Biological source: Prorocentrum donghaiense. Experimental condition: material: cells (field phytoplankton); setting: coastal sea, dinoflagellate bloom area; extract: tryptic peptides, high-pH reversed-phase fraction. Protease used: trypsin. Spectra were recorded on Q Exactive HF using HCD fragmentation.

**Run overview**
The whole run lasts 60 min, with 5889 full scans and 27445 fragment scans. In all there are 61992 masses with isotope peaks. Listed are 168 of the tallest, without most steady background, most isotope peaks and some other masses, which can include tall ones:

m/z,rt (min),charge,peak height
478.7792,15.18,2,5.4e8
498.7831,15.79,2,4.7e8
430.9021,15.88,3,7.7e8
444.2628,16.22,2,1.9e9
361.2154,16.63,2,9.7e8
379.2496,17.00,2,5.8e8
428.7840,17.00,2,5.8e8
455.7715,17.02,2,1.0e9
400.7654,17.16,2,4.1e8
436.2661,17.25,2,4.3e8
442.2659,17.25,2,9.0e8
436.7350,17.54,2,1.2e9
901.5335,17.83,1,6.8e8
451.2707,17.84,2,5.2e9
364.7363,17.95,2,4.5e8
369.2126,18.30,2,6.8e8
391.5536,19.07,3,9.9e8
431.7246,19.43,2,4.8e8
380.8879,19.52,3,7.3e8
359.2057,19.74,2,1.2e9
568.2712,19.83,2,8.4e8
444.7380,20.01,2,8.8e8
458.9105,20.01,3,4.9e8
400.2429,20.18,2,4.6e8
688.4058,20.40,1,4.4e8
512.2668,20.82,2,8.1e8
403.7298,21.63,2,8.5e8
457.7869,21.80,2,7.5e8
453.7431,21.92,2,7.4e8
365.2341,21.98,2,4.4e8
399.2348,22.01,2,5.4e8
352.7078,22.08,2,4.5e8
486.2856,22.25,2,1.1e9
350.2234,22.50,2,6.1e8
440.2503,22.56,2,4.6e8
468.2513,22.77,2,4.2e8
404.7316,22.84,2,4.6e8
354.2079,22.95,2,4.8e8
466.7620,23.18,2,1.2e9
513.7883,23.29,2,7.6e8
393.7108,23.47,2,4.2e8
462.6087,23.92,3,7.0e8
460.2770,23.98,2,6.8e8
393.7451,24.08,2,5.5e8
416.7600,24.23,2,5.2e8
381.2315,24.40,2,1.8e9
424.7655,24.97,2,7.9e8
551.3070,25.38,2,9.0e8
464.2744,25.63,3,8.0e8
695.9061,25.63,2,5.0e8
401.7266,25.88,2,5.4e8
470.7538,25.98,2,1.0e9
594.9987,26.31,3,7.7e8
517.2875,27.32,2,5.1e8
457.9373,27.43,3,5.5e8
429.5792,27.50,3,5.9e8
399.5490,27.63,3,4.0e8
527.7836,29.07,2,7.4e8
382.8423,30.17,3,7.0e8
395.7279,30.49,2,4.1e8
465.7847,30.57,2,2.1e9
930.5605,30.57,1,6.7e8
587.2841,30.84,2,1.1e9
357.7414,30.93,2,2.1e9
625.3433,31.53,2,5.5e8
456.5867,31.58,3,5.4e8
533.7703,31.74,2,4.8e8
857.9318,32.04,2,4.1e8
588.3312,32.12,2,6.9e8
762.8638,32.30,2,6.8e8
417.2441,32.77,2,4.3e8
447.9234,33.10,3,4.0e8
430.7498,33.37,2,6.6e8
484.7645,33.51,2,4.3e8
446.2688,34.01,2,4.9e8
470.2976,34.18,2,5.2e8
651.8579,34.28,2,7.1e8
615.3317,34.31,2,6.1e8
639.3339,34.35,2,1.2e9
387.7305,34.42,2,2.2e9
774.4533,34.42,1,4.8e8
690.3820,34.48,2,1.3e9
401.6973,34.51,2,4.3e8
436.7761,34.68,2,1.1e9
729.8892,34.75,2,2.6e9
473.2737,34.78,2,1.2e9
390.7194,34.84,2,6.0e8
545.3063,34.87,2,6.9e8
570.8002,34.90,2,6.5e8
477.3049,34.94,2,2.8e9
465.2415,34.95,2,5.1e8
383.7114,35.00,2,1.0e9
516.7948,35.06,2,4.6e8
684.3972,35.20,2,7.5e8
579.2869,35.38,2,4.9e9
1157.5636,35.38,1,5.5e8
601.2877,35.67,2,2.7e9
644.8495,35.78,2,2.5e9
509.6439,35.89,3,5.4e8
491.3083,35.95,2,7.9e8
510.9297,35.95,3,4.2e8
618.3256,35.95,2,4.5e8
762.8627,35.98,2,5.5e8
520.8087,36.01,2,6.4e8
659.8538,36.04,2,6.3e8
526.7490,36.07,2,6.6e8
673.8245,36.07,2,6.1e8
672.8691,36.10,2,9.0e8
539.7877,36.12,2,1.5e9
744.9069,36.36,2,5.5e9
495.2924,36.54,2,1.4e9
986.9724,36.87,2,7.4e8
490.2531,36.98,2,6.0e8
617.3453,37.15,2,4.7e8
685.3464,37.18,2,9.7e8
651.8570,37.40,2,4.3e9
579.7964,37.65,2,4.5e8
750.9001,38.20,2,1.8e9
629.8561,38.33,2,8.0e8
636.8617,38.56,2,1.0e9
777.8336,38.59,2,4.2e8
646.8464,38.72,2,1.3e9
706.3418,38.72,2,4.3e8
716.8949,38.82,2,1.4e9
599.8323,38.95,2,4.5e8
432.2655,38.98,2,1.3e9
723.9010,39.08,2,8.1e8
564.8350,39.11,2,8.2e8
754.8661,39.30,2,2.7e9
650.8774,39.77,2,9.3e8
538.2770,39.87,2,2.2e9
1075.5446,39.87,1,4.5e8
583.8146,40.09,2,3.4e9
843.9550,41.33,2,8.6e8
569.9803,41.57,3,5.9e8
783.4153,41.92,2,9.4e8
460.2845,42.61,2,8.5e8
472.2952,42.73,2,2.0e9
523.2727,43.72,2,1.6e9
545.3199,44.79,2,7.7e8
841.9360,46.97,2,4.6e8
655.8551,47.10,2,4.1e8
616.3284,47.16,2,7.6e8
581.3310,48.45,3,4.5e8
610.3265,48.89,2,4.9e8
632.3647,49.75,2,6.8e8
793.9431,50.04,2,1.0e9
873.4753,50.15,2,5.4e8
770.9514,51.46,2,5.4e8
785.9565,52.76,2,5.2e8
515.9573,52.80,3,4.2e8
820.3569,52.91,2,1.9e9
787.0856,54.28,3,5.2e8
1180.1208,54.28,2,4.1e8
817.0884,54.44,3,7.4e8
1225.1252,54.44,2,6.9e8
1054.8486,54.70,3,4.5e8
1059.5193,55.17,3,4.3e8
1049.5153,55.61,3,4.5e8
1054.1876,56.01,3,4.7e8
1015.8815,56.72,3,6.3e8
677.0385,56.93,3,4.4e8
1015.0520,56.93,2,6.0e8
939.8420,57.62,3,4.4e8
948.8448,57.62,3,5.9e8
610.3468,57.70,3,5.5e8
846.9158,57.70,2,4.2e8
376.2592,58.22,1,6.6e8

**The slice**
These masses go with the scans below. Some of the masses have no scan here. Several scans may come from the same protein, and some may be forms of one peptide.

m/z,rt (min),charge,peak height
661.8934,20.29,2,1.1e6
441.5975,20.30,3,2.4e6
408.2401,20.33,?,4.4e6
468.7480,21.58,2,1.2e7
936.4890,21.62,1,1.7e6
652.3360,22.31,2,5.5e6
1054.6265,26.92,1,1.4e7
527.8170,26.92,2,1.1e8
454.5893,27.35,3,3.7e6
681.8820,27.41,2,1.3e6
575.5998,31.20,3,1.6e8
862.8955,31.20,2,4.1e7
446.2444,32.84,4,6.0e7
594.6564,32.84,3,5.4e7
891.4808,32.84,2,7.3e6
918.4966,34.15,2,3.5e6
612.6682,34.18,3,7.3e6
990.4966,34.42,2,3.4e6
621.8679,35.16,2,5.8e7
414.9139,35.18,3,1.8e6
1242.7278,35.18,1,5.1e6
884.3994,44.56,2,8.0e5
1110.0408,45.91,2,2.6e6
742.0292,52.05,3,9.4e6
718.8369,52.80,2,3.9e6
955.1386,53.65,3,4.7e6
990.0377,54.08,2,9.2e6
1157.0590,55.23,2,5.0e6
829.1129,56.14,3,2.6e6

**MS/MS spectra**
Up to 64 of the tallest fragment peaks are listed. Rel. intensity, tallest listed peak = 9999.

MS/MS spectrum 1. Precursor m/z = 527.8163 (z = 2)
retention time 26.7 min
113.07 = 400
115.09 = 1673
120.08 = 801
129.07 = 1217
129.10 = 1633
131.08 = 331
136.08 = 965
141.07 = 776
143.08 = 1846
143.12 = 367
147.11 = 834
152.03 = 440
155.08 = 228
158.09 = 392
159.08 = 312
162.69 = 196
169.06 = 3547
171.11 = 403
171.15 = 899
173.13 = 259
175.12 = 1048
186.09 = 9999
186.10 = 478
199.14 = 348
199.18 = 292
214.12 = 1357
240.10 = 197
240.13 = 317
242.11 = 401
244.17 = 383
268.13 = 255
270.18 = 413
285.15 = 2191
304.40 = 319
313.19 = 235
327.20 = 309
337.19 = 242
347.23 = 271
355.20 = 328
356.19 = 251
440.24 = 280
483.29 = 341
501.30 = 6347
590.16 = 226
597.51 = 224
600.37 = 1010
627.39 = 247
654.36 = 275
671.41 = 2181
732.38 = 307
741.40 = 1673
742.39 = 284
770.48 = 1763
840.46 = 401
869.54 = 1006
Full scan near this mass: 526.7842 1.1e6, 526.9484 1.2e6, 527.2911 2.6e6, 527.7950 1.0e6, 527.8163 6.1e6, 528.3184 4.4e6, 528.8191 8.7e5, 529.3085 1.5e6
Ranked matches:
#1 GQVVAVPGSIK 0.99
Peak identities:
m/z 129.10: y1-H2O
m/z 143.12: internal VA-CO
m/z 147.11: y1
m/z 155.08: internal PG
m/z 158.09: a2
m/z 169.06: b2-NH3
m/z 171.11: internal VA
m/z 171.15: internal VV-CO
m/z 186.09: b2
m/z 199.14: internal VV
m/z 242.11: internal PGS
m/z 268.13: b3-NH3
m/z 270.18: internal VVA
m/z 285.15: b3
m/z 327.20: y7-H2O 2+
m/z 347.23: y3
m/z 355.20: internal PGSI
m/z 483.29: y5-H2O
m/z 501.30: y5
m/z 600.37: y6
m/z 671.41: y7
m/z 770.48: y8
m/z 869.54: y9

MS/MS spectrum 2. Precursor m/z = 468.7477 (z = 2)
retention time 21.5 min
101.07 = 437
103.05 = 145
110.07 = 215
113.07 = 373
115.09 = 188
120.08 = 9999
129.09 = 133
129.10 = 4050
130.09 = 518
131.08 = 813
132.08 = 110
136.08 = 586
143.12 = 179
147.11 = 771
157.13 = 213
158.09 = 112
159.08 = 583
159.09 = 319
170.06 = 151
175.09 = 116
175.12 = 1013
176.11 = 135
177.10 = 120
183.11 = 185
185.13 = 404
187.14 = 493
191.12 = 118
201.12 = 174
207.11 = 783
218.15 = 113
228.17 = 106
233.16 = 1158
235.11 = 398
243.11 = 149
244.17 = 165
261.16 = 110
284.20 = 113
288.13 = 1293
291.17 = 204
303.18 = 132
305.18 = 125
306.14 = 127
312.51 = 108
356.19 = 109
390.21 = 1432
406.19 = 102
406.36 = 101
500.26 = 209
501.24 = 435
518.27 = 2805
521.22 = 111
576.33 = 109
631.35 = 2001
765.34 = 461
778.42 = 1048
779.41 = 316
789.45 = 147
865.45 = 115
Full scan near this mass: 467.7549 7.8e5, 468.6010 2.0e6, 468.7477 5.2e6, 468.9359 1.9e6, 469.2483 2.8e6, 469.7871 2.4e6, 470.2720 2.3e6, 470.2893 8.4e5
Ranked matches:
#1 ASFLQSQR 0.99
Peak identities:
m/z 101.07: imm Q
m/z 120.08: imm F
m/z 131.08: a2
m/z 158.09: y1-NH3
m/z 159.08: b2
m/z 175.12: y1
m/z 207.11: internal SF-CO
m/z 233.16: internal FL-CO
m/z 235.11: internal SF
m/z 261.16: internal FL
m/z 288.13: b3-H2O
m/z 303.18: y2
m/z 306.14: b3
m/z 390.21: y3
m/z 500.26: y4-H2O
m/z 501.24: y4-NH3
m/z 518.27: y4
m/z 631.35: y5
m/z 778.42: y6
m/z 865.45: y7

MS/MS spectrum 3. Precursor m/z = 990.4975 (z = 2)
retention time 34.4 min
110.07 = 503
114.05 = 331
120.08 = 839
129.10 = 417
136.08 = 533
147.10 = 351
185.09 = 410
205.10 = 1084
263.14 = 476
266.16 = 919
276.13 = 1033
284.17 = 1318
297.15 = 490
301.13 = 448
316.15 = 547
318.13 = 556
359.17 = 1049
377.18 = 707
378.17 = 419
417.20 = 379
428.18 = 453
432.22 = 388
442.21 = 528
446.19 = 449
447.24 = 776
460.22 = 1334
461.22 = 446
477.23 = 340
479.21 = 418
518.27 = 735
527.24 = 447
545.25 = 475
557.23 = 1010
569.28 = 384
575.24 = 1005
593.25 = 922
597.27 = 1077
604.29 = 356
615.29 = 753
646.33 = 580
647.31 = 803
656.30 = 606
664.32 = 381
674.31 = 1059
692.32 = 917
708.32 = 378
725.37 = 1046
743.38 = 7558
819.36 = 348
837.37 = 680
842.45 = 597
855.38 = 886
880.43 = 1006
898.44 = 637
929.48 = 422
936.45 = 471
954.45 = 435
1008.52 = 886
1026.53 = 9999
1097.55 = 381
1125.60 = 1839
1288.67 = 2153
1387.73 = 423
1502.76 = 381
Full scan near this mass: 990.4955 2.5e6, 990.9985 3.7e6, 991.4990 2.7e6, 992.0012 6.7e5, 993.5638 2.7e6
Ranked matches: unknown

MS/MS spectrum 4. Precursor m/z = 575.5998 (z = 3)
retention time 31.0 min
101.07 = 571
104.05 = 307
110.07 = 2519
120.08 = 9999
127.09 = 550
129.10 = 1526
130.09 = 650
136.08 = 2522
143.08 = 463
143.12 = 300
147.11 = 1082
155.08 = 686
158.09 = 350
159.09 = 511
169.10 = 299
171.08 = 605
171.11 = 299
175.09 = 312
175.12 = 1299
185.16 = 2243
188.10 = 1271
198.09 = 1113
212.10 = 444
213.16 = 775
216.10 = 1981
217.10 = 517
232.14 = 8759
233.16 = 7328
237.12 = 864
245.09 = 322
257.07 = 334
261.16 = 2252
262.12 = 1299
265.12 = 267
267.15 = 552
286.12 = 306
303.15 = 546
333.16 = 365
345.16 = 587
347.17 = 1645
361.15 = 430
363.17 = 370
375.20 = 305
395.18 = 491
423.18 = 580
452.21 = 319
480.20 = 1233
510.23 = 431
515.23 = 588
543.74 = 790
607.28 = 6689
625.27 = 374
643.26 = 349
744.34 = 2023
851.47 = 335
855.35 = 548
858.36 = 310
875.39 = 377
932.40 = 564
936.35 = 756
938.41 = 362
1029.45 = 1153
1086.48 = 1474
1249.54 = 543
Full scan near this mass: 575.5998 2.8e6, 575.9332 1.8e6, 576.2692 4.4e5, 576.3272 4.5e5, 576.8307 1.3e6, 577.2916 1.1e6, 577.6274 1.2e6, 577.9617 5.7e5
Ranked matches:
#1 IFNTYGPGMHPYDGR 0.99
Peak identities:
m/z 104.05: imm M
m/z 110.07: imm H
m/z 120.08: imm F
m/z 127.09: internal GP-CO
m/z 136.08: imm Y
m/z 155.08: internal GP
m/z 158.09: y1-NH3
m/z 175.12: y1
m/z 188.10: internal NT-CO
m/z 198.09: internal NT-H2O
m/z 212.10: internal GPG
m/z 216.10: internal NT
m/z 232.14: y2
m/z 233.16: a2
m/z 237.12: internal TY-CO
m/z 261.16: b2
m/z 262.12: internal FN
m/z 265.12: internal TY
m/z 286.12: internal PGM
m/z 345.16: internal FNT-H2O
m/z 347.17: y3
m/z 363.17: internal FNT
m/z 375.20: b3
m/z 423.18: internal PGMH
m/z 510.23: y4
m/z 515.23: y9 2+
m/z 543.74: y10 2+
m/z 607.28: y5
m/z 744.34: y6
m/z 858.36: y7-NH3
m/z 875.39: y7
m/z 932.40: y8
m/z 1029.45: y9
m/z 1086.48: y10
m/z 1249.54: y11

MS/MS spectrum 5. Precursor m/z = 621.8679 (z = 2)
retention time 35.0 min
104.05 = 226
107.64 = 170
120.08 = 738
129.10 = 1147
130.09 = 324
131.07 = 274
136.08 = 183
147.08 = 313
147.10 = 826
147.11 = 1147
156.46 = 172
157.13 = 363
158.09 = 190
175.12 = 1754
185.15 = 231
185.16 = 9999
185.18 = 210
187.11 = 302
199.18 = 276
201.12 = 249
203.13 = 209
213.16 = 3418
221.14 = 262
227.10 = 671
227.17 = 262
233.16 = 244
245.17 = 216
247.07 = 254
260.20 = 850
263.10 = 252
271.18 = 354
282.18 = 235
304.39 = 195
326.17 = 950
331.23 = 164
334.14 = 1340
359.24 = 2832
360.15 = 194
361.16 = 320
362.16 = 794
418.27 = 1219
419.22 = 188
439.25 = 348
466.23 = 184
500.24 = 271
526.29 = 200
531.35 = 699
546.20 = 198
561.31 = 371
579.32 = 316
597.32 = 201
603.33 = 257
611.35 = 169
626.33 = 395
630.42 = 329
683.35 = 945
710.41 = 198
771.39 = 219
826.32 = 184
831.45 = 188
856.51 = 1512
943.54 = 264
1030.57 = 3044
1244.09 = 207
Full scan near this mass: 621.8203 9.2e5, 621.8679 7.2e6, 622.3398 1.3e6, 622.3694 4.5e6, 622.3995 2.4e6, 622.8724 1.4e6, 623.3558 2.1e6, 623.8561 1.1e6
Ranked matches:
#1 LVSSPEVLSAIK 0.99
Peak identities:
m/z 129.10: y1-H2O
m/z 130.09: y1-NH3
m/z 147.11: y1
m/z 185.16: a2
m/z 187.11: internal VS
m/z 201.12: internal LS
m/z 213.16: b2
m/z 227.10: internal PE
m/z 260.20: y2
m/z 282.18: b3-H2O
m/z 326.17: internal PEV
m/z 331.23: y3
m/z 418.27: y4
m/z 439.25: internal PEVL
m/z 526.29: internal PEVLS
m/z 531.35: y5
m/z 597.32: internal PEVLSA
m/z 630.42: y6
m/z 856.51: y8
m/z 943.54: y9
m/z 1030.57: y10

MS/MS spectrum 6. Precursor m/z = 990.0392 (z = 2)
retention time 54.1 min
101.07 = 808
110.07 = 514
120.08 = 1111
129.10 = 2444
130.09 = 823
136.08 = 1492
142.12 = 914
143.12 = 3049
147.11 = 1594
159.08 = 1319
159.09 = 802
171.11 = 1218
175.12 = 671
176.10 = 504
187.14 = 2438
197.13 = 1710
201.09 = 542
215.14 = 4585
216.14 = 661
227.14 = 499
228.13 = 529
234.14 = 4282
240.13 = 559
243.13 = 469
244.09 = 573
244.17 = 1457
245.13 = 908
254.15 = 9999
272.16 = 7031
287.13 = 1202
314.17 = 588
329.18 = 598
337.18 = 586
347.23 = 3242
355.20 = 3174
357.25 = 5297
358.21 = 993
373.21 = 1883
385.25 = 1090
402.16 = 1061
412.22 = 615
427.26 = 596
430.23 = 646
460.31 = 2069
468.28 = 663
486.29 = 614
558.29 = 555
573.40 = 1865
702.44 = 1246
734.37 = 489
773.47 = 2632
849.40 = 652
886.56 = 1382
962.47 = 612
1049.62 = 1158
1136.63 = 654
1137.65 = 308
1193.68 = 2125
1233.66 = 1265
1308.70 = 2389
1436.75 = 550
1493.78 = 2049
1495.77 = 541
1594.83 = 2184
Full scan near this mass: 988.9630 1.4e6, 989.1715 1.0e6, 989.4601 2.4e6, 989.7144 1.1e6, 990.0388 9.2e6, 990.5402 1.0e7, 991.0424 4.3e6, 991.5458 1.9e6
Ranked matches:
#1 ITGITGQDGSYLAELLLSK 0.99
Peak identities:
m/z 101.07: imm Q
m/z 129.10: y1-H2O
m/z 130.09: y1-NH3
m/z 136.08: imm Y
m/z 143.12: internal GI-CO
m/z 147.11: y1
m/z 159.08: internal TG
m/z 171.11: internal GI
m/z 187.14: a2
m/z 197.13: b2-H2O
m/z 201.09: internal AE
m/z 215.14: b2
m/z 216.14: y2-H2O
m/z 234.14: y2
m/z 243.13: internal EL
m/z 244.09: internal QD
m/z 244.17: a3
m/z 254.15: b3-H2O
m/z 272.16: b3
m/z 287.13: internal TGQ
m/z 314.17: internal LAE
m/z 329.18: internal GITG
m/z 347.23: y3
m/z 357.25: a4
m/z 373.21: internal TGIT
m/z 385.25: b4
m/z 402.16: internal TGQD
m/z 427.26: internal LAEL
m/z 460.31: y4
m/z 468.28: b5-H2O
m/z 486.29: b5
m/z 573.40: y5
m/z 702.44: y6
m/z 773.47: y7
m/z 886.56: y8
m/z 1049.62: y9
m/z 1193.68: y11
m/z 1308.70: y12
m/z 1436.75: y13
m/z 1493.78: y14
m/z 1594.83: y15

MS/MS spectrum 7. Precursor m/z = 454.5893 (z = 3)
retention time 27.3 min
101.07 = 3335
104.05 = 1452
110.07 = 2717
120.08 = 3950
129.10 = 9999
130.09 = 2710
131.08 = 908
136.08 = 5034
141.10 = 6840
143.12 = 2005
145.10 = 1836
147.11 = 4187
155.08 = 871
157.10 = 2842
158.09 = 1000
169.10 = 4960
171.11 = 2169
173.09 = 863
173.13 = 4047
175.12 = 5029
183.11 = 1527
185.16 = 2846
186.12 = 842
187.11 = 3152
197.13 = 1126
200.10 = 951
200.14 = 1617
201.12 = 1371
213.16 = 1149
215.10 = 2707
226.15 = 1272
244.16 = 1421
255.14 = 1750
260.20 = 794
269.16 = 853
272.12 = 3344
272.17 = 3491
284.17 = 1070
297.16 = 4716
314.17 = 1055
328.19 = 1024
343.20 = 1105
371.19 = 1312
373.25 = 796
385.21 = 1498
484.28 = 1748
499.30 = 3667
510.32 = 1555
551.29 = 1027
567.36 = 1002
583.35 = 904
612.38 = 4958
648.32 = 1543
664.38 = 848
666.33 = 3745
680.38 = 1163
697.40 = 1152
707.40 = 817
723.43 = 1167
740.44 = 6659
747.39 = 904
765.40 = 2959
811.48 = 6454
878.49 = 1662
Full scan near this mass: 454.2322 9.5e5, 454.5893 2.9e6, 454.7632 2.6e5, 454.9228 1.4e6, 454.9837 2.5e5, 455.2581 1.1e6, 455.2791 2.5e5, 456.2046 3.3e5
Ranked matches:
#1 LGVDVLVSGHTHK 0.99
Peak identities:
m/z 110.07: imm H
m/z 129.10: y1-H2O
m/z 130.09: y1-NH3
m/z 143.12: a2
m/z 147.11: y1
m/z 171.11: b2
m/z 284.17: y2
m/z 385.21: b4
m/z 484.28: b5
m/z 648.32: y6-H2O
m/z 666.33: y6
m/z 747.39: y7-H2O
m/z 765.40: y7
m/z 878.49: y8

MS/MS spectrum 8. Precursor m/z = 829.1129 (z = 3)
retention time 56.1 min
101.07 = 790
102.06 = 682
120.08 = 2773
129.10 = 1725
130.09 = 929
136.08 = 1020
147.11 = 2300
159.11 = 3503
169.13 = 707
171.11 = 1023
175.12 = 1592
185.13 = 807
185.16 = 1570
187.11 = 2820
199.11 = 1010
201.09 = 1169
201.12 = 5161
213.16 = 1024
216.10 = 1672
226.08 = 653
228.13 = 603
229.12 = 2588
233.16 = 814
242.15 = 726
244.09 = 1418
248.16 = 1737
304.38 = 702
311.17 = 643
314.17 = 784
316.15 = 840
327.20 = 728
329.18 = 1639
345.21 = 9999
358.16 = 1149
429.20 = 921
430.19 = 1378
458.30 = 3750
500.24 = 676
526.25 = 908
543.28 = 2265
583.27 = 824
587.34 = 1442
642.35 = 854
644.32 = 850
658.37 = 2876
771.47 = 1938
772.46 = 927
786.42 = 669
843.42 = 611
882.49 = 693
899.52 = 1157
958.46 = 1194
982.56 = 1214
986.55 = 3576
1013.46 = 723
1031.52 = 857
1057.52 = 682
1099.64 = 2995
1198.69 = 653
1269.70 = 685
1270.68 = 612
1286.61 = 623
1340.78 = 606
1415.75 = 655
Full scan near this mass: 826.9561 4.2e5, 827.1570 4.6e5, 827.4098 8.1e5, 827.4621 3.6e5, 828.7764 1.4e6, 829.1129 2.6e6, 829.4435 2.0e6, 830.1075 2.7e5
Ranked matches: no confident match

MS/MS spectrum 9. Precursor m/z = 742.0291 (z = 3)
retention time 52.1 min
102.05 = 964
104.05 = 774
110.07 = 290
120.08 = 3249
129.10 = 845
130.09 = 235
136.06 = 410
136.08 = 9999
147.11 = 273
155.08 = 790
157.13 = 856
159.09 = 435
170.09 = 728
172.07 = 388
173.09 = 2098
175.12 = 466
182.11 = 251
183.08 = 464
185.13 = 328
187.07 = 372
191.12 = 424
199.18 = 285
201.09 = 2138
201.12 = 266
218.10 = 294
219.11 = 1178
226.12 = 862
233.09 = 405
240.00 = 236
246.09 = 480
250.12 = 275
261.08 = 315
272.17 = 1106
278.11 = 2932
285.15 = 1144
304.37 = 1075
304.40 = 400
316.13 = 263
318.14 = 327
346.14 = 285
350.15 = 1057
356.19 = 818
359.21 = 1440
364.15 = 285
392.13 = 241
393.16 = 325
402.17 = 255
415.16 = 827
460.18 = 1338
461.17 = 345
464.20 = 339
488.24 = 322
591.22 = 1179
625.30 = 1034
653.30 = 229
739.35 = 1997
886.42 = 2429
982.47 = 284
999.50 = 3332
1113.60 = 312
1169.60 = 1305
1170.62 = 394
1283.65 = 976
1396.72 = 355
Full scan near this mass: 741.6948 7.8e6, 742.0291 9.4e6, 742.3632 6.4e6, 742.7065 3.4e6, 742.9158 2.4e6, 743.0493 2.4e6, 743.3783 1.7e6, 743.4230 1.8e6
Ranked matches:
#1 EAYNMFALNGILFNHESPR via the M+1 peak 0.99
Peak identities:
m/z 102.05: a1
m/z 104.05: imm M
m/z 110.07: imm H
m/z 120.08: imm F
m/z 136.08: imm Y
m/z 157.13: internal AL-CO
m/z 172.07: internal NG
m/z 173.09: a2
m/z 175.12: y1
m/z 183.08: b2-H2O
m/z 185.13: internal AL
m/z 191.12: internal FA-CO
m/z 201.09: b2
m/z 218.10: internal NM-CO
m/z 219.11: internal FA
m/z 246.09: internal NM
m/z 250.12: internal YN-CO
m/z 272.17: y2
m/z 278.11: internal YN
m/z 285.15: internal LNG
m/z 346.14: b3-H2O
m/z 350.15: internal MFA
m/z 356.19: internal ALNG
m/z 359.21: y3
m/z 364.15: b3
m/z 393.16: internal NMF
m/z 460.18: b4-H2O
m/z 461.17: b4-NH3
m/z 464.20: internal NMFA
m/z 488.24: y4
m/z 591.22: b5-H2O
m/z 625.30: y5
m/z 739.35: y6
m/z 886.42: y7
m/z 982.47: y8-NH3
m/z 999.50: y8
m/z 1169.60: y10
m/z 1283.65: y11
m/z 1396.72: y12

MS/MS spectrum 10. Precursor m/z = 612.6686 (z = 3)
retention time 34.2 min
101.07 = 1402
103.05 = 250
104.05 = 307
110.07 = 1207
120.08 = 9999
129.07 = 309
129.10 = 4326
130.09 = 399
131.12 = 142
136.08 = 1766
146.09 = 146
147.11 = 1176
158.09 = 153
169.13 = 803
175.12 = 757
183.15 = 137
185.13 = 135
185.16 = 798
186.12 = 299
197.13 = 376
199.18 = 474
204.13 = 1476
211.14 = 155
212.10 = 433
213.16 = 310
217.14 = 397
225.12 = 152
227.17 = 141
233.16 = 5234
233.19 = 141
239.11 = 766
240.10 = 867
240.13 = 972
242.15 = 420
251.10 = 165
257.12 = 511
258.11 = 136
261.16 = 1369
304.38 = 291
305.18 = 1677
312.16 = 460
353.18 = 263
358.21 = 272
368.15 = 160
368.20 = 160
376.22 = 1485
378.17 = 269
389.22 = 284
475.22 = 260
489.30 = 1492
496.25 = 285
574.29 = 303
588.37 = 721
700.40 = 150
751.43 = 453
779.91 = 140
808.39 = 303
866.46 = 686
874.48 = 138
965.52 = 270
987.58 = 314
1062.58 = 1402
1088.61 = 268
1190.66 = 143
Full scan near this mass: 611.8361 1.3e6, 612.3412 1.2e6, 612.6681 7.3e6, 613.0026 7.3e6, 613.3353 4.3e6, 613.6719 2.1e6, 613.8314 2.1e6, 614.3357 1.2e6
Ranked matches:
#1 FLQQEKPVDYVLATGK 0.99
Peak identities:
m/z 101.07: imm Q
m/z 120.08: imm F
m/z 129.10: y1-H2O
m/z 130.09: y1-NH3
m/z 136.08: imm Y
m/z 147.11: y1
m/z 169.13: internal PV-CO
m/z 185.13: internal LA
m/z 185.16: internal VL-CO
m/z 186.12: y2-H2O
m/z 197.13: internal PV
m/z 204.13: y2
m/z 213.16: internal VL
m/z 233.16: a2
m/z 240.10: internal QE-H2O
m/z 242.15: internal LQ
m/z 257.12: internal QQ
m/z 258.11: internal QE
m/z 261.16: b2
m/z 305.18: y3
m/z 312.16: internal PVD
m/z 358.21: y4-H2O
m/z 376.22: y4
m/z 378.17: internal VDY
m/z 389.22: b3
m/z 475.22: internal PVDY
m/z 489.30: y5
m/z 574.29: internal PVDYV
m/z 588.37: y6
m/z 751.43: y7
m/z 779.91: y14-NH3 2+
m/z 866.46: y8
m/z 1062.58: y10

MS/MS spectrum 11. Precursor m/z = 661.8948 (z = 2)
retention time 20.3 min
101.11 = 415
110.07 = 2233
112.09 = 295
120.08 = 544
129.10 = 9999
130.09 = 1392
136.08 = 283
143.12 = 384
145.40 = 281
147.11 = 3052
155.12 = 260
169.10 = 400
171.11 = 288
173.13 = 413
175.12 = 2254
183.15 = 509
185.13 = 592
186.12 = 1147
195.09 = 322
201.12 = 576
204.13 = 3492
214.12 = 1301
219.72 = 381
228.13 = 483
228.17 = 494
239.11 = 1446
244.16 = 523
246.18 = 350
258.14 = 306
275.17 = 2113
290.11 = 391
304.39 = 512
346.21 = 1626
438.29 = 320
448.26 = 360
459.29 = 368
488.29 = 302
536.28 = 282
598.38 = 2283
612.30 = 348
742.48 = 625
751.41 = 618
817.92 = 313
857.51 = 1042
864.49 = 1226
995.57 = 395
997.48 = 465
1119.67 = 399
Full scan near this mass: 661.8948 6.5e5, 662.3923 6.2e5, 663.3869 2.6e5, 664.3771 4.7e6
Ranked matches:
#1 KVTHDVALIAAGK 0.99
Peak identities:
m/z 101.11: a1
m/z 110.07: imm H
m/z 129.10: y1-H2O
m/z 130.09: y1-NH3
m/z 143.12: internal VA-CO
m/z 147.11: y1
m/z 171.11: internal VA
m/z 173.13: internal VT-CO
m/z 185.13: internal AL
m/z 186.12: y2-H2O
m/z 201.12: internal VT
m/z 204.13: y2
m/z 228.17: b2
m/z 239.11: internal TH
m/z 258.14: y3-NH3
m/z 275.17: y3
m/z 346.21: y4
m/z 448.26: b4-H2O
m/z 459.29: y5
m/z 742.48: y8
m/z 751.41: b7
m/z 857.51: y9
m/z 864.49: b8
m/z 1119.67: b11

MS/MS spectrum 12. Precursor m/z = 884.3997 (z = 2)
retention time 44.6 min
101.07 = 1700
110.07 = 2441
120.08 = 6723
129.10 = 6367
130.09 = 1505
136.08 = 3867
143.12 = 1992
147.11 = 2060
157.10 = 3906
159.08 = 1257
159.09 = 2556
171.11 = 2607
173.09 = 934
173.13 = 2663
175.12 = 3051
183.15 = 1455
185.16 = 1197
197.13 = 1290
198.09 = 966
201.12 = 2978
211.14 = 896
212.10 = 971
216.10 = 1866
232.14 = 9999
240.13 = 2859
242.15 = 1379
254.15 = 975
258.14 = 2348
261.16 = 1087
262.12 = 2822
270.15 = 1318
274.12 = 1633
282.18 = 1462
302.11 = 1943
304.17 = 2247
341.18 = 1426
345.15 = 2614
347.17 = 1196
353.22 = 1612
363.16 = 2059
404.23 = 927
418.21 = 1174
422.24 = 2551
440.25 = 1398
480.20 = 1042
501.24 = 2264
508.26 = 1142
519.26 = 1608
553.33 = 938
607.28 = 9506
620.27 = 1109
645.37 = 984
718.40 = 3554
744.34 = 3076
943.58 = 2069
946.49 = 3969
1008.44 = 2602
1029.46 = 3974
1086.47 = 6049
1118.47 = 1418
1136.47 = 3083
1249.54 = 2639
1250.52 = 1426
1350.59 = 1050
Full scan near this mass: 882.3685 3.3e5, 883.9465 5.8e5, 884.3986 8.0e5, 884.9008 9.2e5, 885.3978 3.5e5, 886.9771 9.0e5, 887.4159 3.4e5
Compared with scan 4, the neutral mass is about 43.01 Da heavier. The peaks in common include scan 4's y1, y2, y3, y5, y6, y9, y10 and y11. Moved by the same mass: scan 4's b2 to 304.17.
Ranked matches:
#1 [Carbamyl]-IFNTYGPGMHPYDGR 0.90
Peak identities:
m/z 110.07: imm H
m/z 120.08: imm F
m/z 129.10: a1
m/z 136.08: imm Y
m/z 157.10: b1
m/z 175.12: y1
m/z 198.09: internal NT-H2O
m/z 212.10: internal GPG
m/z 216.10: internal NT
m/z 232.14: y2
m/z 262.12: internal FN
m/z 304.17: b2
m/z 345.15: internal FNT-H2O
m/z 347.17: y3
m/z 363.16: internal FNT
m/z 501.24: b4-H2O
m/z 519.26: b4
m/z 607.28: y5
m/z 744.34: y6
m/z 1029.46: y9
m/z 1086.47: y10
m/z 1249.54: y11
m/z 1350.59: y12

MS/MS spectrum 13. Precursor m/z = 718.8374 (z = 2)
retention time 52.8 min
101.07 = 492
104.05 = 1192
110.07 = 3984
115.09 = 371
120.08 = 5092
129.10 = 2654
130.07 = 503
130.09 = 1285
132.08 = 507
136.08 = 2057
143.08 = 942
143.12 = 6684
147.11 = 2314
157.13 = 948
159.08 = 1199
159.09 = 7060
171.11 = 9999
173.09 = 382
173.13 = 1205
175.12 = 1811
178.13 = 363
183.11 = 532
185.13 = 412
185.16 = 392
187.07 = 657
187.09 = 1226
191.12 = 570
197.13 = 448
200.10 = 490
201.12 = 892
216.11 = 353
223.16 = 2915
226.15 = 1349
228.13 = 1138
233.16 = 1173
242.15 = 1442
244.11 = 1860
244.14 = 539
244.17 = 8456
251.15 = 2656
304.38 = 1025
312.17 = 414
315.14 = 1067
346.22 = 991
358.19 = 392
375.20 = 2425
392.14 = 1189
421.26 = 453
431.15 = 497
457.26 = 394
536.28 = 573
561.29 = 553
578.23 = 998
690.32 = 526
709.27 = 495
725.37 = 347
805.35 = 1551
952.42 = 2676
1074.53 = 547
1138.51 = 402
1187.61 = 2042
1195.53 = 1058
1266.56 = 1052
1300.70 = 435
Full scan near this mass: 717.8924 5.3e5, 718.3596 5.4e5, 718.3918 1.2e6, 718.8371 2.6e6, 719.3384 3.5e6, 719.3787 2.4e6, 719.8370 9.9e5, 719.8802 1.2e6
Ranked matches:
#1 VAAGWFDEWMPK 0.99
Peak identities:
m/z 104.05: imm M
m/z 115.09: internal AA-CO
m/z 120.08: imm F
m/z 129.10: y1-H2O
m/z 130.09: y1-NH3
m/z 143.08: internal AA
m/z 143.12: a2
m/z 147.11: y1
m/z 159.09: imm W
m/z 171.11: b2
m/z 200.10: internal AAG
m/z 216.11: internal GW-CO
m/z 226.15: y2-H2O
m/z 242.15: b3
m/z 244.11: internal GW
m/z 244.17: y2
m/z 315.14: internal AGW
m/z 375.20: y3
m/z 392.14: internal FDE
m/z 431.15: internal DEW
m/z 561.29: y4
m/z 578.23: internal WFDE
m/z 690.32: y5
m/z 805.35: y6
m/z 952.42: y7
m/z 1138.51: y8
m/z 1195.53: y9
m/z 1266.56: y10

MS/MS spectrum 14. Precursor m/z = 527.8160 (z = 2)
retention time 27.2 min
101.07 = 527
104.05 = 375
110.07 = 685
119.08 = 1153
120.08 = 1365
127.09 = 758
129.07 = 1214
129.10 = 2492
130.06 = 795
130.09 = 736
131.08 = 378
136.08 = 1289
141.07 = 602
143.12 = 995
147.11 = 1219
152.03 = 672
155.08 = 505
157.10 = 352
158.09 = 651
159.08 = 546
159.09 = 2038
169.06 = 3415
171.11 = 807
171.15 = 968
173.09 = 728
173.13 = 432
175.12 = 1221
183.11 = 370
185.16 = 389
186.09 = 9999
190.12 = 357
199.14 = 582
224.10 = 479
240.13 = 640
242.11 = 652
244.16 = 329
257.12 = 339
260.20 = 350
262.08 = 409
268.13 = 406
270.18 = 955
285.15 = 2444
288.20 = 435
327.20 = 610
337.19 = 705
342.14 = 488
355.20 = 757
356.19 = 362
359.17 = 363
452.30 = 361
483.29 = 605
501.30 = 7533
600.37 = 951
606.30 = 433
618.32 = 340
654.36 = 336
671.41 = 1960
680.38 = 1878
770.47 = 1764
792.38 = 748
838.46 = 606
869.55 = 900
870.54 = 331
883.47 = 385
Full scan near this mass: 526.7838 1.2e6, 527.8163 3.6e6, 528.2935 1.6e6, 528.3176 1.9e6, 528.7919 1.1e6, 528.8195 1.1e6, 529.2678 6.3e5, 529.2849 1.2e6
Same precursor as scan 1. Shared peaks include scan 1's b2, b3, y1, y5, y6, y7, y8 and y9.
Ranked matches:
#1 GQVVAVPGSIK 0.99
Peak identities:
m/z 101.07: imm Q
m/z 127.09: internal PG-CO
m/z 129.10: y1-H2O
m/z 130.09: y1-NH3
m/z 143.12: internal VA-CO
m/z 147.11: y1
m/z 155.08: internal PG
m/z 158.09: a2
m/z 169.06: b2-NH3
m/z 171.11: internal VA
m/z 171.15: internal VV-CO
m/z 186.09: b2
m/z 199.14: internal VV
m/z 224.10: internal PGS-H2O
m/z 242.11: internal PGS
m/z 260.20: y2
m/z 268.13: b3-NH3
m/z 270.18: internal VVA
m/z 285.15: b3
m/z 327.20: y7-H2O 2+
m/z 355.20: internal PGSI
m/z 483.29: y5-H2O
m/z 501.30: y5
m/z 600.37: y6
m/z 671.41: y7
m/z 770.47: y8
m/z 869.55: y9

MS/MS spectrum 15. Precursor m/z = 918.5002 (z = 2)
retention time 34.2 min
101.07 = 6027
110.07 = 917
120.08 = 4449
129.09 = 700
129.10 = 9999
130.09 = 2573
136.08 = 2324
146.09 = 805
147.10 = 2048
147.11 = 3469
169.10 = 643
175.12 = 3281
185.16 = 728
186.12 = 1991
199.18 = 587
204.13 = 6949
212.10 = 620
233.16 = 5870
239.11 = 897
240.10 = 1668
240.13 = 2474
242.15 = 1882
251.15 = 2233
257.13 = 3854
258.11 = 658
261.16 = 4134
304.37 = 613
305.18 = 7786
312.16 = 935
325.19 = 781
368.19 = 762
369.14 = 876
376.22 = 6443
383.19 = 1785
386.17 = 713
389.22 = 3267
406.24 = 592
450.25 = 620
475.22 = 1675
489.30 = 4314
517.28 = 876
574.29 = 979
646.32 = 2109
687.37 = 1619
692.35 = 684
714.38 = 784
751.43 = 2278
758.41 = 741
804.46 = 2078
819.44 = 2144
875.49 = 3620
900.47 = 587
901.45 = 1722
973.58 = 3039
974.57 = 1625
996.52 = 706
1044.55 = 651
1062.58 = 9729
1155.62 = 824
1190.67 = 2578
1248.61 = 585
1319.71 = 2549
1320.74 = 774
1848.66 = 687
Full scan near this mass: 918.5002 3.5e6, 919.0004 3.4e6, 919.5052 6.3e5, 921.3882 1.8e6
Same neutral mass as scan 10, in a different charge state and at about the same time. The peaks in common include scan 10's b3, y1, y2, y3, y4, y5, y7 and y10.
Ranked matches:
#1 FLQQEKPVDYVLATGK 0.99
Peak identities:
m/z 101.07: imm Q
m/z 120.08: imm F
m/z 129.10: y1-H2O
m/z 130.09: y1-NH3
m/z 136.08: imm Y
m/z 147.11: y1
m/z 186.12: y2-H2O
m/z 204.13: y2
m/z 233.16: a2
m/z 240.10: internal QE-H2O
m/z 242.15: internal LQ
m/z 257.13: internal QQ
m/z 258.11: internal QE
m/z 261.16: b2
m/z 305.18: y3
m/z 312.16: internal PVD
m/z 376.22: y4
m/z 386.17: internal QQE
m/z 389.22: b3
m/z 475.22: internal PVDY
m/z 489.30: y5
m/z 517.28: b4
m/z 574.29: internal PVDYV
m/z 646.32: b5
m/z 687.37: internal PVDYVL
m/z 751.43: y7
m/z 1062.58: y10
m/z 1190.67: y11
m/z 1248.61: b10
m/z 1319.71: y12

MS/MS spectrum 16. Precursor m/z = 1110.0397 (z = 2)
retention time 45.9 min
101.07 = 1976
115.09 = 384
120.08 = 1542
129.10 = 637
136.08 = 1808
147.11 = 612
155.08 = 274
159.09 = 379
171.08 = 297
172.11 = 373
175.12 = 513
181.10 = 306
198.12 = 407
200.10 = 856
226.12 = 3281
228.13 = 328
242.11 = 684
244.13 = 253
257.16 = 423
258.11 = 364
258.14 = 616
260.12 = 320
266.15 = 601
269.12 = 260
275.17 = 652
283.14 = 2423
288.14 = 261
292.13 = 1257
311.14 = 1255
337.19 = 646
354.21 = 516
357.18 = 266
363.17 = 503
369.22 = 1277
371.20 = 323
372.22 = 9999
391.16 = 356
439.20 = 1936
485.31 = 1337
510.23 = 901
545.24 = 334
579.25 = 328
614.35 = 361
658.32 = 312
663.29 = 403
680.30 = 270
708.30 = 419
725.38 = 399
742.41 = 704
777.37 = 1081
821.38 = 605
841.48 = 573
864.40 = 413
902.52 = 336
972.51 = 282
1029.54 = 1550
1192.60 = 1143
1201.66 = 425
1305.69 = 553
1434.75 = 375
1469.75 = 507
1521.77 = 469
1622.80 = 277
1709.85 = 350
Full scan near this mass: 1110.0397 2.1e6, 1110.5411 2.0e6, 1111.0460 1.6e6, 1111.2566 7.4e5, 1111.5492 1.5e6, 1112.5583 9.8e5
Ranked matches:
#1 FYQASTSELYGMVQEIPQK 0.99
Peak identities:
m/z 101.07: imm Q
m/z 120.08: imm F
m/z 129.10: y1-H2O
m/z 136.08: imm Y
m/z 147.11: y1
m/z 172.11: internal QA-CO
m/z 198.12: internal PQ-CO
m/z 200.10: internal QA
m/z 226.12: internal PQ
m/z 228.13: internal VQ
m/z 242.11: internal AST-H2O
m/z 257.16: y2-H2O
m/z 258.11: internal QE
m/z 258.14: y2-NH3
m/z 260.12: internal AST
m/z 275.17: y2
m/z 283.14: a2
m/z 288.14: internal GMV
m/z 292.13: internal YQ
m/z 311.14: b2
m/z 354.21: y3-H2O
m/z 357.18: internal VQE
m/z 363.17: internal YQA
m/z 372.22: y3
m/z 439.20: b3
m/z 485.31: y4
m/z 510.23: b4
m/z 579.25: b5-H2O
m/z 614.35: y5
m/z 680.30: b6-H2O
m/z 725.38: y6-NH3
m/z 742.41: y6
m/z 841.48: y7
m/z 972.51: y8
m/z 1029.54: y9
m/z 1192.60: y10
m/z 1305.69: y11
m/z 1434.75: y12
m/z 1521.77: y13
m/z 1622.80: y14
m/z 1709.85: y15

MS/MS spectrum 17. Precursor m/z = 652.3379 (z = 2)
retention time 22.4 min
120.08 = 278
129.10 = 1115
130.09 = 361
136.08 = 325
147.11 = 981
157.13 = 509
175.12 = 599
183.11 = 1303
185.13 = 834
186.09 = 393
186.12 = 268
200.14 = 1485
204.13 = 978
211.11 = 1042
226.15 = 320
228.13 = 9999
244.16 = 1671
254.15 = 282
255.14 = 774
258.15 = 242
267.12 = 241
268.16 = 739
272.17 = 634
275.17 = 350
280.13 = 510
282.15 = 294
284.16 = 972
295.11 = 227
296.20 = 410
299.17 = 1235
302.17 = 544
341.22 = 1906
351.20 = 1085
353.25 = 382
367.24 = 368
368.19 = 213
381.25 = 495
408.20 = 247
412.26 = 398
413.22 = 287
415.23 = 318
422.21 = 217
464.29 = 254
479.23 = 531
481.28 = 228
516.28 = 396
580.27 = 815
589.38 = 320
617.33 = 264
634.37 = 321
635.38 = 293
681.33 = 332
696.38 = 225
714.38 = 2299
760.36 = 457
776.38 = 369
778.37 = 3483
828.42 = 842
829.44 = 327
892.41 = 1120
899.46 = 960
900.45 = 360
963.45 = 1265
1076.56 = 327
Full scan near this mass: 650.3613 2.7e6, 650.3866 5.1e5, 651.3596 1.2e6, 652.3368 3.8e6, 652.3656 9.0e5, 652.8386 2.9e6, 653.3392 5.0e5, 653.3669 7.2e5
Ranked matches:
#1 LNIANPTTGM[Oxidation]QK 0.99
Peak identities:
m/z 129.10: y1-H2O
m/z 130.09: y1-NH3
m/z 147.11: y1
m/z 157.13: internal IA-CO
m/z 185.13: internal IA
m/z 186.09: internal AN
m/z 200.14: a2
m/z 211.11: b2-NH3
m/z 228.13: b2
m/z 258.15: y2-NH3
m/z 275.17: y2
m/z 299.17: internal NIA
m/z 341.22: b3
m/z 412.26: b4
m/z 413.22: internal NIAN
m/z 415.23: y4-CH4SO
m/z 422.21: y3
m/z 479.23: y4
m/z 580.27: y5
m/z 714.38: y7-CH4SO
m/z 760.36: y7-H2O
m/z 778.37: y7
m/z 828.42: y8-CH4SO
m/z 892.41: y8
m/z 899.46: y9-CH4SO
m/z 963.45: y9

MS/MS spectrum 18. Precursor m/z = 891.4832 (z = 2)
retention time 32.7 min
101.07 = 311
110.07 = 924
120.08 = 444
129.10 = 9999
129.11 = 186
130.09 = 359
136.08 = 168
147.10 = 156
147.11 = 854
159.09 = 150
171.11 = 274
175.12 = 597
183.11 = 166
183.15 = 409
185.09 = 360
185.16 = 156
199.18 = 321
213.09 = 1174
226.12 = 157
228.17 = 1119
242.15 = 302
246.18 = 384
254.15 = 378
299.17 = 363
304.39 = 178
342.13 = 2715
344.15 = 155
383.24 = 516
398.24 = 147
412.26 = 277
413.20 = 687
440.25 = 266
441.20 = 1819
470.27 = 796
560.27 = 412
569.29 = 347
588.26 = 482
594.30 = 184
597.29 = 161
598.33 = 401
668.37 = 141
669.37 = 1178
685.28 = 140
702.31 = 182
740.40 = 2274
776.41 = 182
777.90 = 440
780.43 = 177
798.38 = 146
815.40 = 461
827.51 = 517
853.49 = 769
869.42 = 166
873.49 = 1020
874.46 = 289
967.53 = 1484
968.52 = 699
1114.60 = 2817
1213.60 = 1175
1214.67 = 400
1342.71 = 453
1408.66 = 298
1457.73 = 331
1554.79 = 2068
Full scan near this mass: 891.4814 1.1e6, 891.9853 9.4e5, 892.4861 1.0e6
Ranked matches:
#1 VKPDEVFNLAAQSHVK 0.99
Peak identities:
m/z 101.07: imm Q
m/z 110.07: imm H
m/z 120.08: imm F
m/z 129.10: y1-H2O
m/z 130.09: y1-NH3
m/z 147.11: y1
m/z 228.17: b2
m/z 246.18: y2
m/z 299.17: internal NLA
m/z 342.13: internal PDE
m/z 344.15: internal DEV
m/z 383.24: y3
m/z 412.26: a4
m/z 440.25: b4
m/z 441.20: internal PDEV
m/z 470.27: y4
m/z 569.29: b5
m/z 588.26: internal PDEVF
m/z 598.33: y5
m/z 668.37: b6
m/z 669.37: y6
m/z 702.31: internal PDEVFN
m/z 740.40: y7
m/z 777.90: y14 2+
m/z 853.49: y8
m/z 967.53: y9
m/z 1114.60: y10
m/z 1342.71: y12
m/z 1457.73: y13
m/z 1554.79: y14

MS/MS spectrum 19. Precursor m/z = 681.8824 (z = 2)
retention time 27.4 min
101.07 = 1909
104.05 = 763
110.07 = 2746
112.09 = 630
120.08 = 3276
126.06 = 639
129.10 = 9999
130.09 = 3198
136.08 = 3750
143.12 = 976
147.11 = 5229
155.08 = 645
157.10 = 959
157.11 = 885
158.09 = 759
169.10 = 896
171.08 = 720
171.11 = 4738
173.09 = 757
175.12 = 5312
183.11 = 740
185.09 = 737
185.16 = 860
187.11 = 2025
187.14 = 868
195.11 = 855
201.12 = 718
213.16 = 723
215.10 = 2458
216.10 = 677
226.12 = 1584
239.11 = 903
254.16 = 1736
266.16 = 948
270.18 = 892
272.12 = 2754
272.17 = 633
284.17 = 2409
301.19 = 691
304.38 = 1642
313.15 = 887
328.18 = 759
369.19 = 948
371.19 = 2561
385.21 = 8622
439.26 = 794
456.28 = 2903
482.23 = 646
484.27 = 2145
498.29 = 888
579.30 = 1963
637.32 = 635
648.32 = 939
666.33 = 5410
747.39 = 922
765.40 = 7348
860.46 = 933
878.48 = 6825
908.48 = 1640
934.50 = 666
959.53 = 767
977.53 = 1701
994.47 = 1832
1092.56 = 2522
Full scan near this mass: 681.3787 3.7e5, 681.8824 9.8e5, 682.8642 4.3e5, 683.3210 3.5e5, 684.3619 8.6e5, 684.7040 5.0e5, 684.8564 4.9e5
Ranked matches:
#1 LGVDVLVSGHTHK via the M+1 peak 0.99
Peak identities:
m/z 110.07: imm H
m/z 129.10: y1-H2O
m/z 130.09: y1-NH3
m/z 143.12: a2
m/z 147.11: y1
m/z 157.10: internal GV
m/z 169.10: internal VS-H2O
m/z 171.11: b2
m/z 185.16: internal VL-CO
m/z 187.11: internal VS
m/z 213.16: internal VL
m/z 215.10: internal VD
m/z 239.11: internal HT
m/z 266.16: y2-H2O
m/z 270.18: b3
m/z 272.12: internal GVD
m/z 284.17: y2
m/z 328.18: internal DVL
m/z 371.19: internal GVDV
m/z 385.21: b4
m/z 456.28: a5
m/z 484.27: b5
m/z 579.30: y5
m/z 648.32: y6-H2O
m/z 666.33: y6
m/z 747.39: y7-H2O
m/z 765.40: y7
m/z 860.46: y8-H2O
m/z 878.48: y8
m/z 959.53: b10-H2O
m/z 977.53: b10
m/z 1092.56: y10

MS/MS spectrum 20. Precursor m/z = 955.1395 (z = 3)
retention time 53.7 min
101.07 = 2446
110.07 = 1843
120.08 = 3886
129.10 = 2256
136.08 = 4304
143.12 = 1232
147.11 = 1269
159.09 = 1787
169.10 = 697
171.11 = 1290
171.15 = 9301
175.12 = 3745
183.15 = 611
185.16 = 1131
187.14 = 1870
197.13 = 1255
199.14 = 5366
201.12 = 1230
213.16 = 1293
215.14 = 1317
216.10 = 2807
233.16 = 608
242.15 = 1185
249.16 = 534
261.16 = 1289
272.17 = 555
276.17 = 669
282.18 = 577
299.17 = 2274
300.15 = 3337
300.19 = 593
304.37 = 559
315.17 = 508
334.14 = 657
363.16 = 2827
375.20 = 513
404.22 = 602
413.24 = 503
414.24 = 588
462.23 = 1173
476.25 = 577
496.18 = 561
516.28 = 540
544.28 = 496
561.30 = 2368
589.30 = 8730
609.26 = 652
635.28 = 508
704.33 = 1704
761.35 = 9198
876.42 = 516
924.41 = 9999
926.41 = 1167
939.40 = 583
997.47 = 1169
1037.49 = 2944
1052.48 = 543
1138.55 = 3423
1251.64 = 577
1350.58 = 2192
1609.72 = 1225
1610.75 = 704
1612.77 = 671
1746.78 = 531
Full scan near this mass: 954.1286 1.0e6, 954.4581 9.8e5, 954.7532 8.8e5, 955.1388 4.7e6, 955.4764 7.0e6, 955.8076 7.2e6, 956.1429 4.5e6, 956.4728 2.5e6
Ranked matches:
#1 VVTNFIMQALHNEDITLYGDGQQTR 0.99
Peak identities:
m/z 101.07: imm Q
m/z 110.07: imm H
m/z 120.08: imm F
m/z 136.08: imm Y
m/z 171.15: a2
m/z 175.12: y1
m/z 187.14: internal IT-CO
m/z 197.13: internal IT-H2O
m/z 199.14: b2
m/z 201.12: internal VT
m/z 215.14: internal IT
m/z 216.10: internal TN
m/z 233.16: internal FI-CO
m/z 261.16: internal FI
m/z 276.17: y2
m/z 282.18: b3-H2O
m/z 315.17: internal VTN
m/z 363.16: internal TNF
m/z 375.20: internal NFI
m/z 404.22: y3
m/z 414.24: b4
m/z 462.23: internal VTNF
m/z 476.25: internal TNFI
m/z 496.18: internal HNED
m/z 544.28: b5-NH3
m/z 561.30: b5
m/z 589.30: y5
m/z 704.33: y6
m/z 761.35: y7
m/z 924.41: y8
m/z 1037.49: y9
m/z 1138.55: y10
m/z 1251.64: y11
m/z 1612.77: b14

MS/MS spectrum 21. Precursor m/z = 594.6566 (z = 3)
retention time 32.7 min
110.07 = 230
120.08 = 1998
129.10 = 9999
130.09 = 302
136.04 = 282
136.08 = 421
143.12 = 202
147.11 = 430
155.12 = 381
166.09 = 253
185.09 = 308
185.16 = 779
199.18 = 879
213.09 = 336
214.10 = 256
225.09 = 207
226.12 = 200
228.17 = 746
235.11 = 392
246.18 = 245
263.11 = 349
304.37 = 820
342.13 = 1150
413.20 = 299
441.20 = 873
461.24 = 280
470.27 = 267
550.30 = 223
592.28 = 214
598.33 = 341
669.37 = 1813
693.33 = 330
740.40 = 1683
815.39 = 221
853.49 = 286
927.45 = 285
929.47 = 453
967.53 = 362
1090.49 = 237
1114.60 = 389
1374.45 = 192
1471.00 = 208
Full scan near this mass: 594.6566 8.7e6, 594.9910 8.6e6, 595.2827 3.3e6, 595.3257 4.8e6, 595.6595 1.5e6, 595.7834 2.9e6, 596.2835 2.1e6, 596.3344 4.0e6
The same neutral mass as scan 18, in a different charge state and at about the same time. The peaks in common include scan 18's y2, y4, y5, y6, y7, y8, y9 and y10.
Ranked matches:
#1 VKPDEVFNLAAQSHVK 0.99
Peak identities:
m/z 110.07: imm H
m/z 120.08: imm F
m/z 129.10: y1-H2O
m/z 130.09: y1-NH3
m/z 147.11: y1
m/z 228.17: b2
m/z 246.18: y2
m/z 342.13: internal PDE
m/z 441.20: internal PDEV
m/z 470.27: y4
m/z 598.33: y5
m/z 669.37: y6
m/z 740.40: y7
m/z 853.49: y8
m/z 929.47: b8
m/z 967.53: y9
m/z 1114.60: y10

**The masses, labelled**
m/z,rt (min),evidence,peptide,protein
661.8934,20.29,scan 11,KVTHDVALIAAGK,"GDP-mannose 4,6-dehydratase (A0ABN9V5D7)"
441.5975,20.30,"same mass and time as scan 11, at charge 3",KVTHDVALIAAGK,"GDP-mannose 4,6-dehydratase (A0ABN9V5D7)"
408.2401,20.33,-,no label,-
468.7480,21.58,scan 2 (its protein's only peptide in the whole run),ASFLQSQR,Uncharacterized protein (A0ABN9QPM5) (rests on one peptide)
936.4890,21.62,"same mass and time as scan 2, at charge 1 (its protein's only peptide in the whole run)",ASFLQSQR,Uncharacterized protein (A0ABN9QPM5) (rests on one peptide)
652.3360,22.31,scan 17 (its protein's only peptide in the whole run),LNIANPTTGM[Oxidation]QK,40S ribosomal protein S6 (A0ABN9TZ32) (rests on one peptide)
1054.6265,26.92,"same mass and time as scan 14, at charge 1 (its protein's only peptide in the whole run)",GQVVAVPGSIK,Elongation factor Tu (A0ABN9QQC6) (rests on one peptide)
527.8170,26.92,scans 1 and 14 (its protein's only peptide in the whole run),GQVVAVPGSIK,Elongation factor Tu (A0ABN9QQC6) (rests on one peptide)
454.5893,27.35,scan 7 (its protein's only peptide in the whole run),LGVDVLVSGHTHK,Vacuolar protein sorting-associated protein 29 (A0ABN9S4X0) (rests on one peptide)
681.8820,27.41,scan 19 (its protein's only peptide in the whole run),LGVDVLVSGHTHK via the M+1 peak,Vacuolar protein sorting-associated protein 29 (A0ABN9S4X0) (rests on one peptide)
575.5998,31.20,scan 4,IFNTYGPGMHPYDGR,UDP-glucuronate decarboxylase (A0ABN9XNA1)
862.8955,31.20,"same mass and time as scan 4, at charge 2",IFNTYGPGMHPYDGR,UDP-glucuronate decarboxylase (A0ABN9XNA1)
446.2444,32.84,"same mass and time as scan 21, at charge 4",VKPDEVFNLAAQSHVK,"a variant or close relative of GDP-mannose 4,6-dehydratase (A0ABN9V5D7)"
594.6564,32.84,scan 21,VKPDEVFNLAAQSHVK,"a variant or close relative of GDP-mannose 4,6-dehydratase (A0ABN9V5D7)"
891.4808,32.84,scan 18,VKPDEVFNLAAQSHVK,"a variant or close relative of GDP-mannose 4,6-dehydratase (A0ABN9V5D7)"
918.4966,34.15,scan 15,FLQQEKPVDYVLATGK,"GDP-mannose 4,6-dehydratase (A0ABN9V5D7)"
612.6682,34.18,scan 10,FLQQEKPVDYVLATGK,"GDP-mannose 4,6-dehydratase (A0ABN9V5D7)"
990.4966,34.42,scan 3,no label,-
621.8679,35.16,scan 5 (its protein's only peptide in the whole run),LVSSPEVLSAIK,PCI domain-containing protein (A0ABN9TNP5) (rests on one peptide)
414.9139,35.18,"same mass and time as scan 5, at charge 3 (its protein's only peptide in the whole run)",LVSSPEVLSAIK,PCI domain-containing protein (A0ABN9TNP5) (rests on one peptide)
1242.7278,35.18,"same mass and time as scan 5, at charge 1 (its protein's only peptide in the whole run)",LVSSPEVLSAIK,PCI domain-containing protein (A0ABN9TNP5) (rests on one peptide)
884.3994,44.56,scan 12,[Carbamyl]-IFNTYGPGMHPYDGR,UDP-glucuronate decarboxylase (A0ABN9XNA1)
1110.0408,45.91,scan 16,FYQASTSELYGMVQEIPQK,"GDP-mannose 4,6-dehydratase (A0ABN9V5D7)"
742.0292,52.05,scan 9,EAYNMFALNGILFNHESPR via the M+1 peak,"GDP-mannose 4,6-dehydratase (A0ABN9V5D7)"
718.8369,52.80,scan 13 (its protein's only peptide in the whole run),VAAGWFDEWMPK,Polypeptide N-acetylgalactosaminyltransferase (A0ABN9U5E0) (rests on one peptide)
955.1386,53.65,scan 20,VVTNFIMQALHNEDITLYGDGQQTR,UDP-glucuronate decarboxylase (A0ABN9XNA1)
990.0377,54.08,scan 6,ITGITGQDGSYLAELLLSK,"GDP-mannose 4,6-dehydratase (A0ABN9V5D7)"
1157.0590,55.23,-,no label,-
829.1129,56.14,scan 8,no label,-

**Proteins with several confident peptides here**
- Scans 4, 12 and 20: 2 peptides of UDP-glucuronate decarboxylase (PCOR1329_LOCUS77426, A0ABN9XNA1, Prorocentrum cordatum). These scans cover residues 238-277 of its 399 residues.
- Scans 6, 9, 10, 11, 15, 16, 18 and 21: 6 peptides of GDP-mannose 4,6-dehydratase (PCOR1329_LOCUS54710, A0ABN9V5D7, Prorocentrum cordatum) or of its close relatives.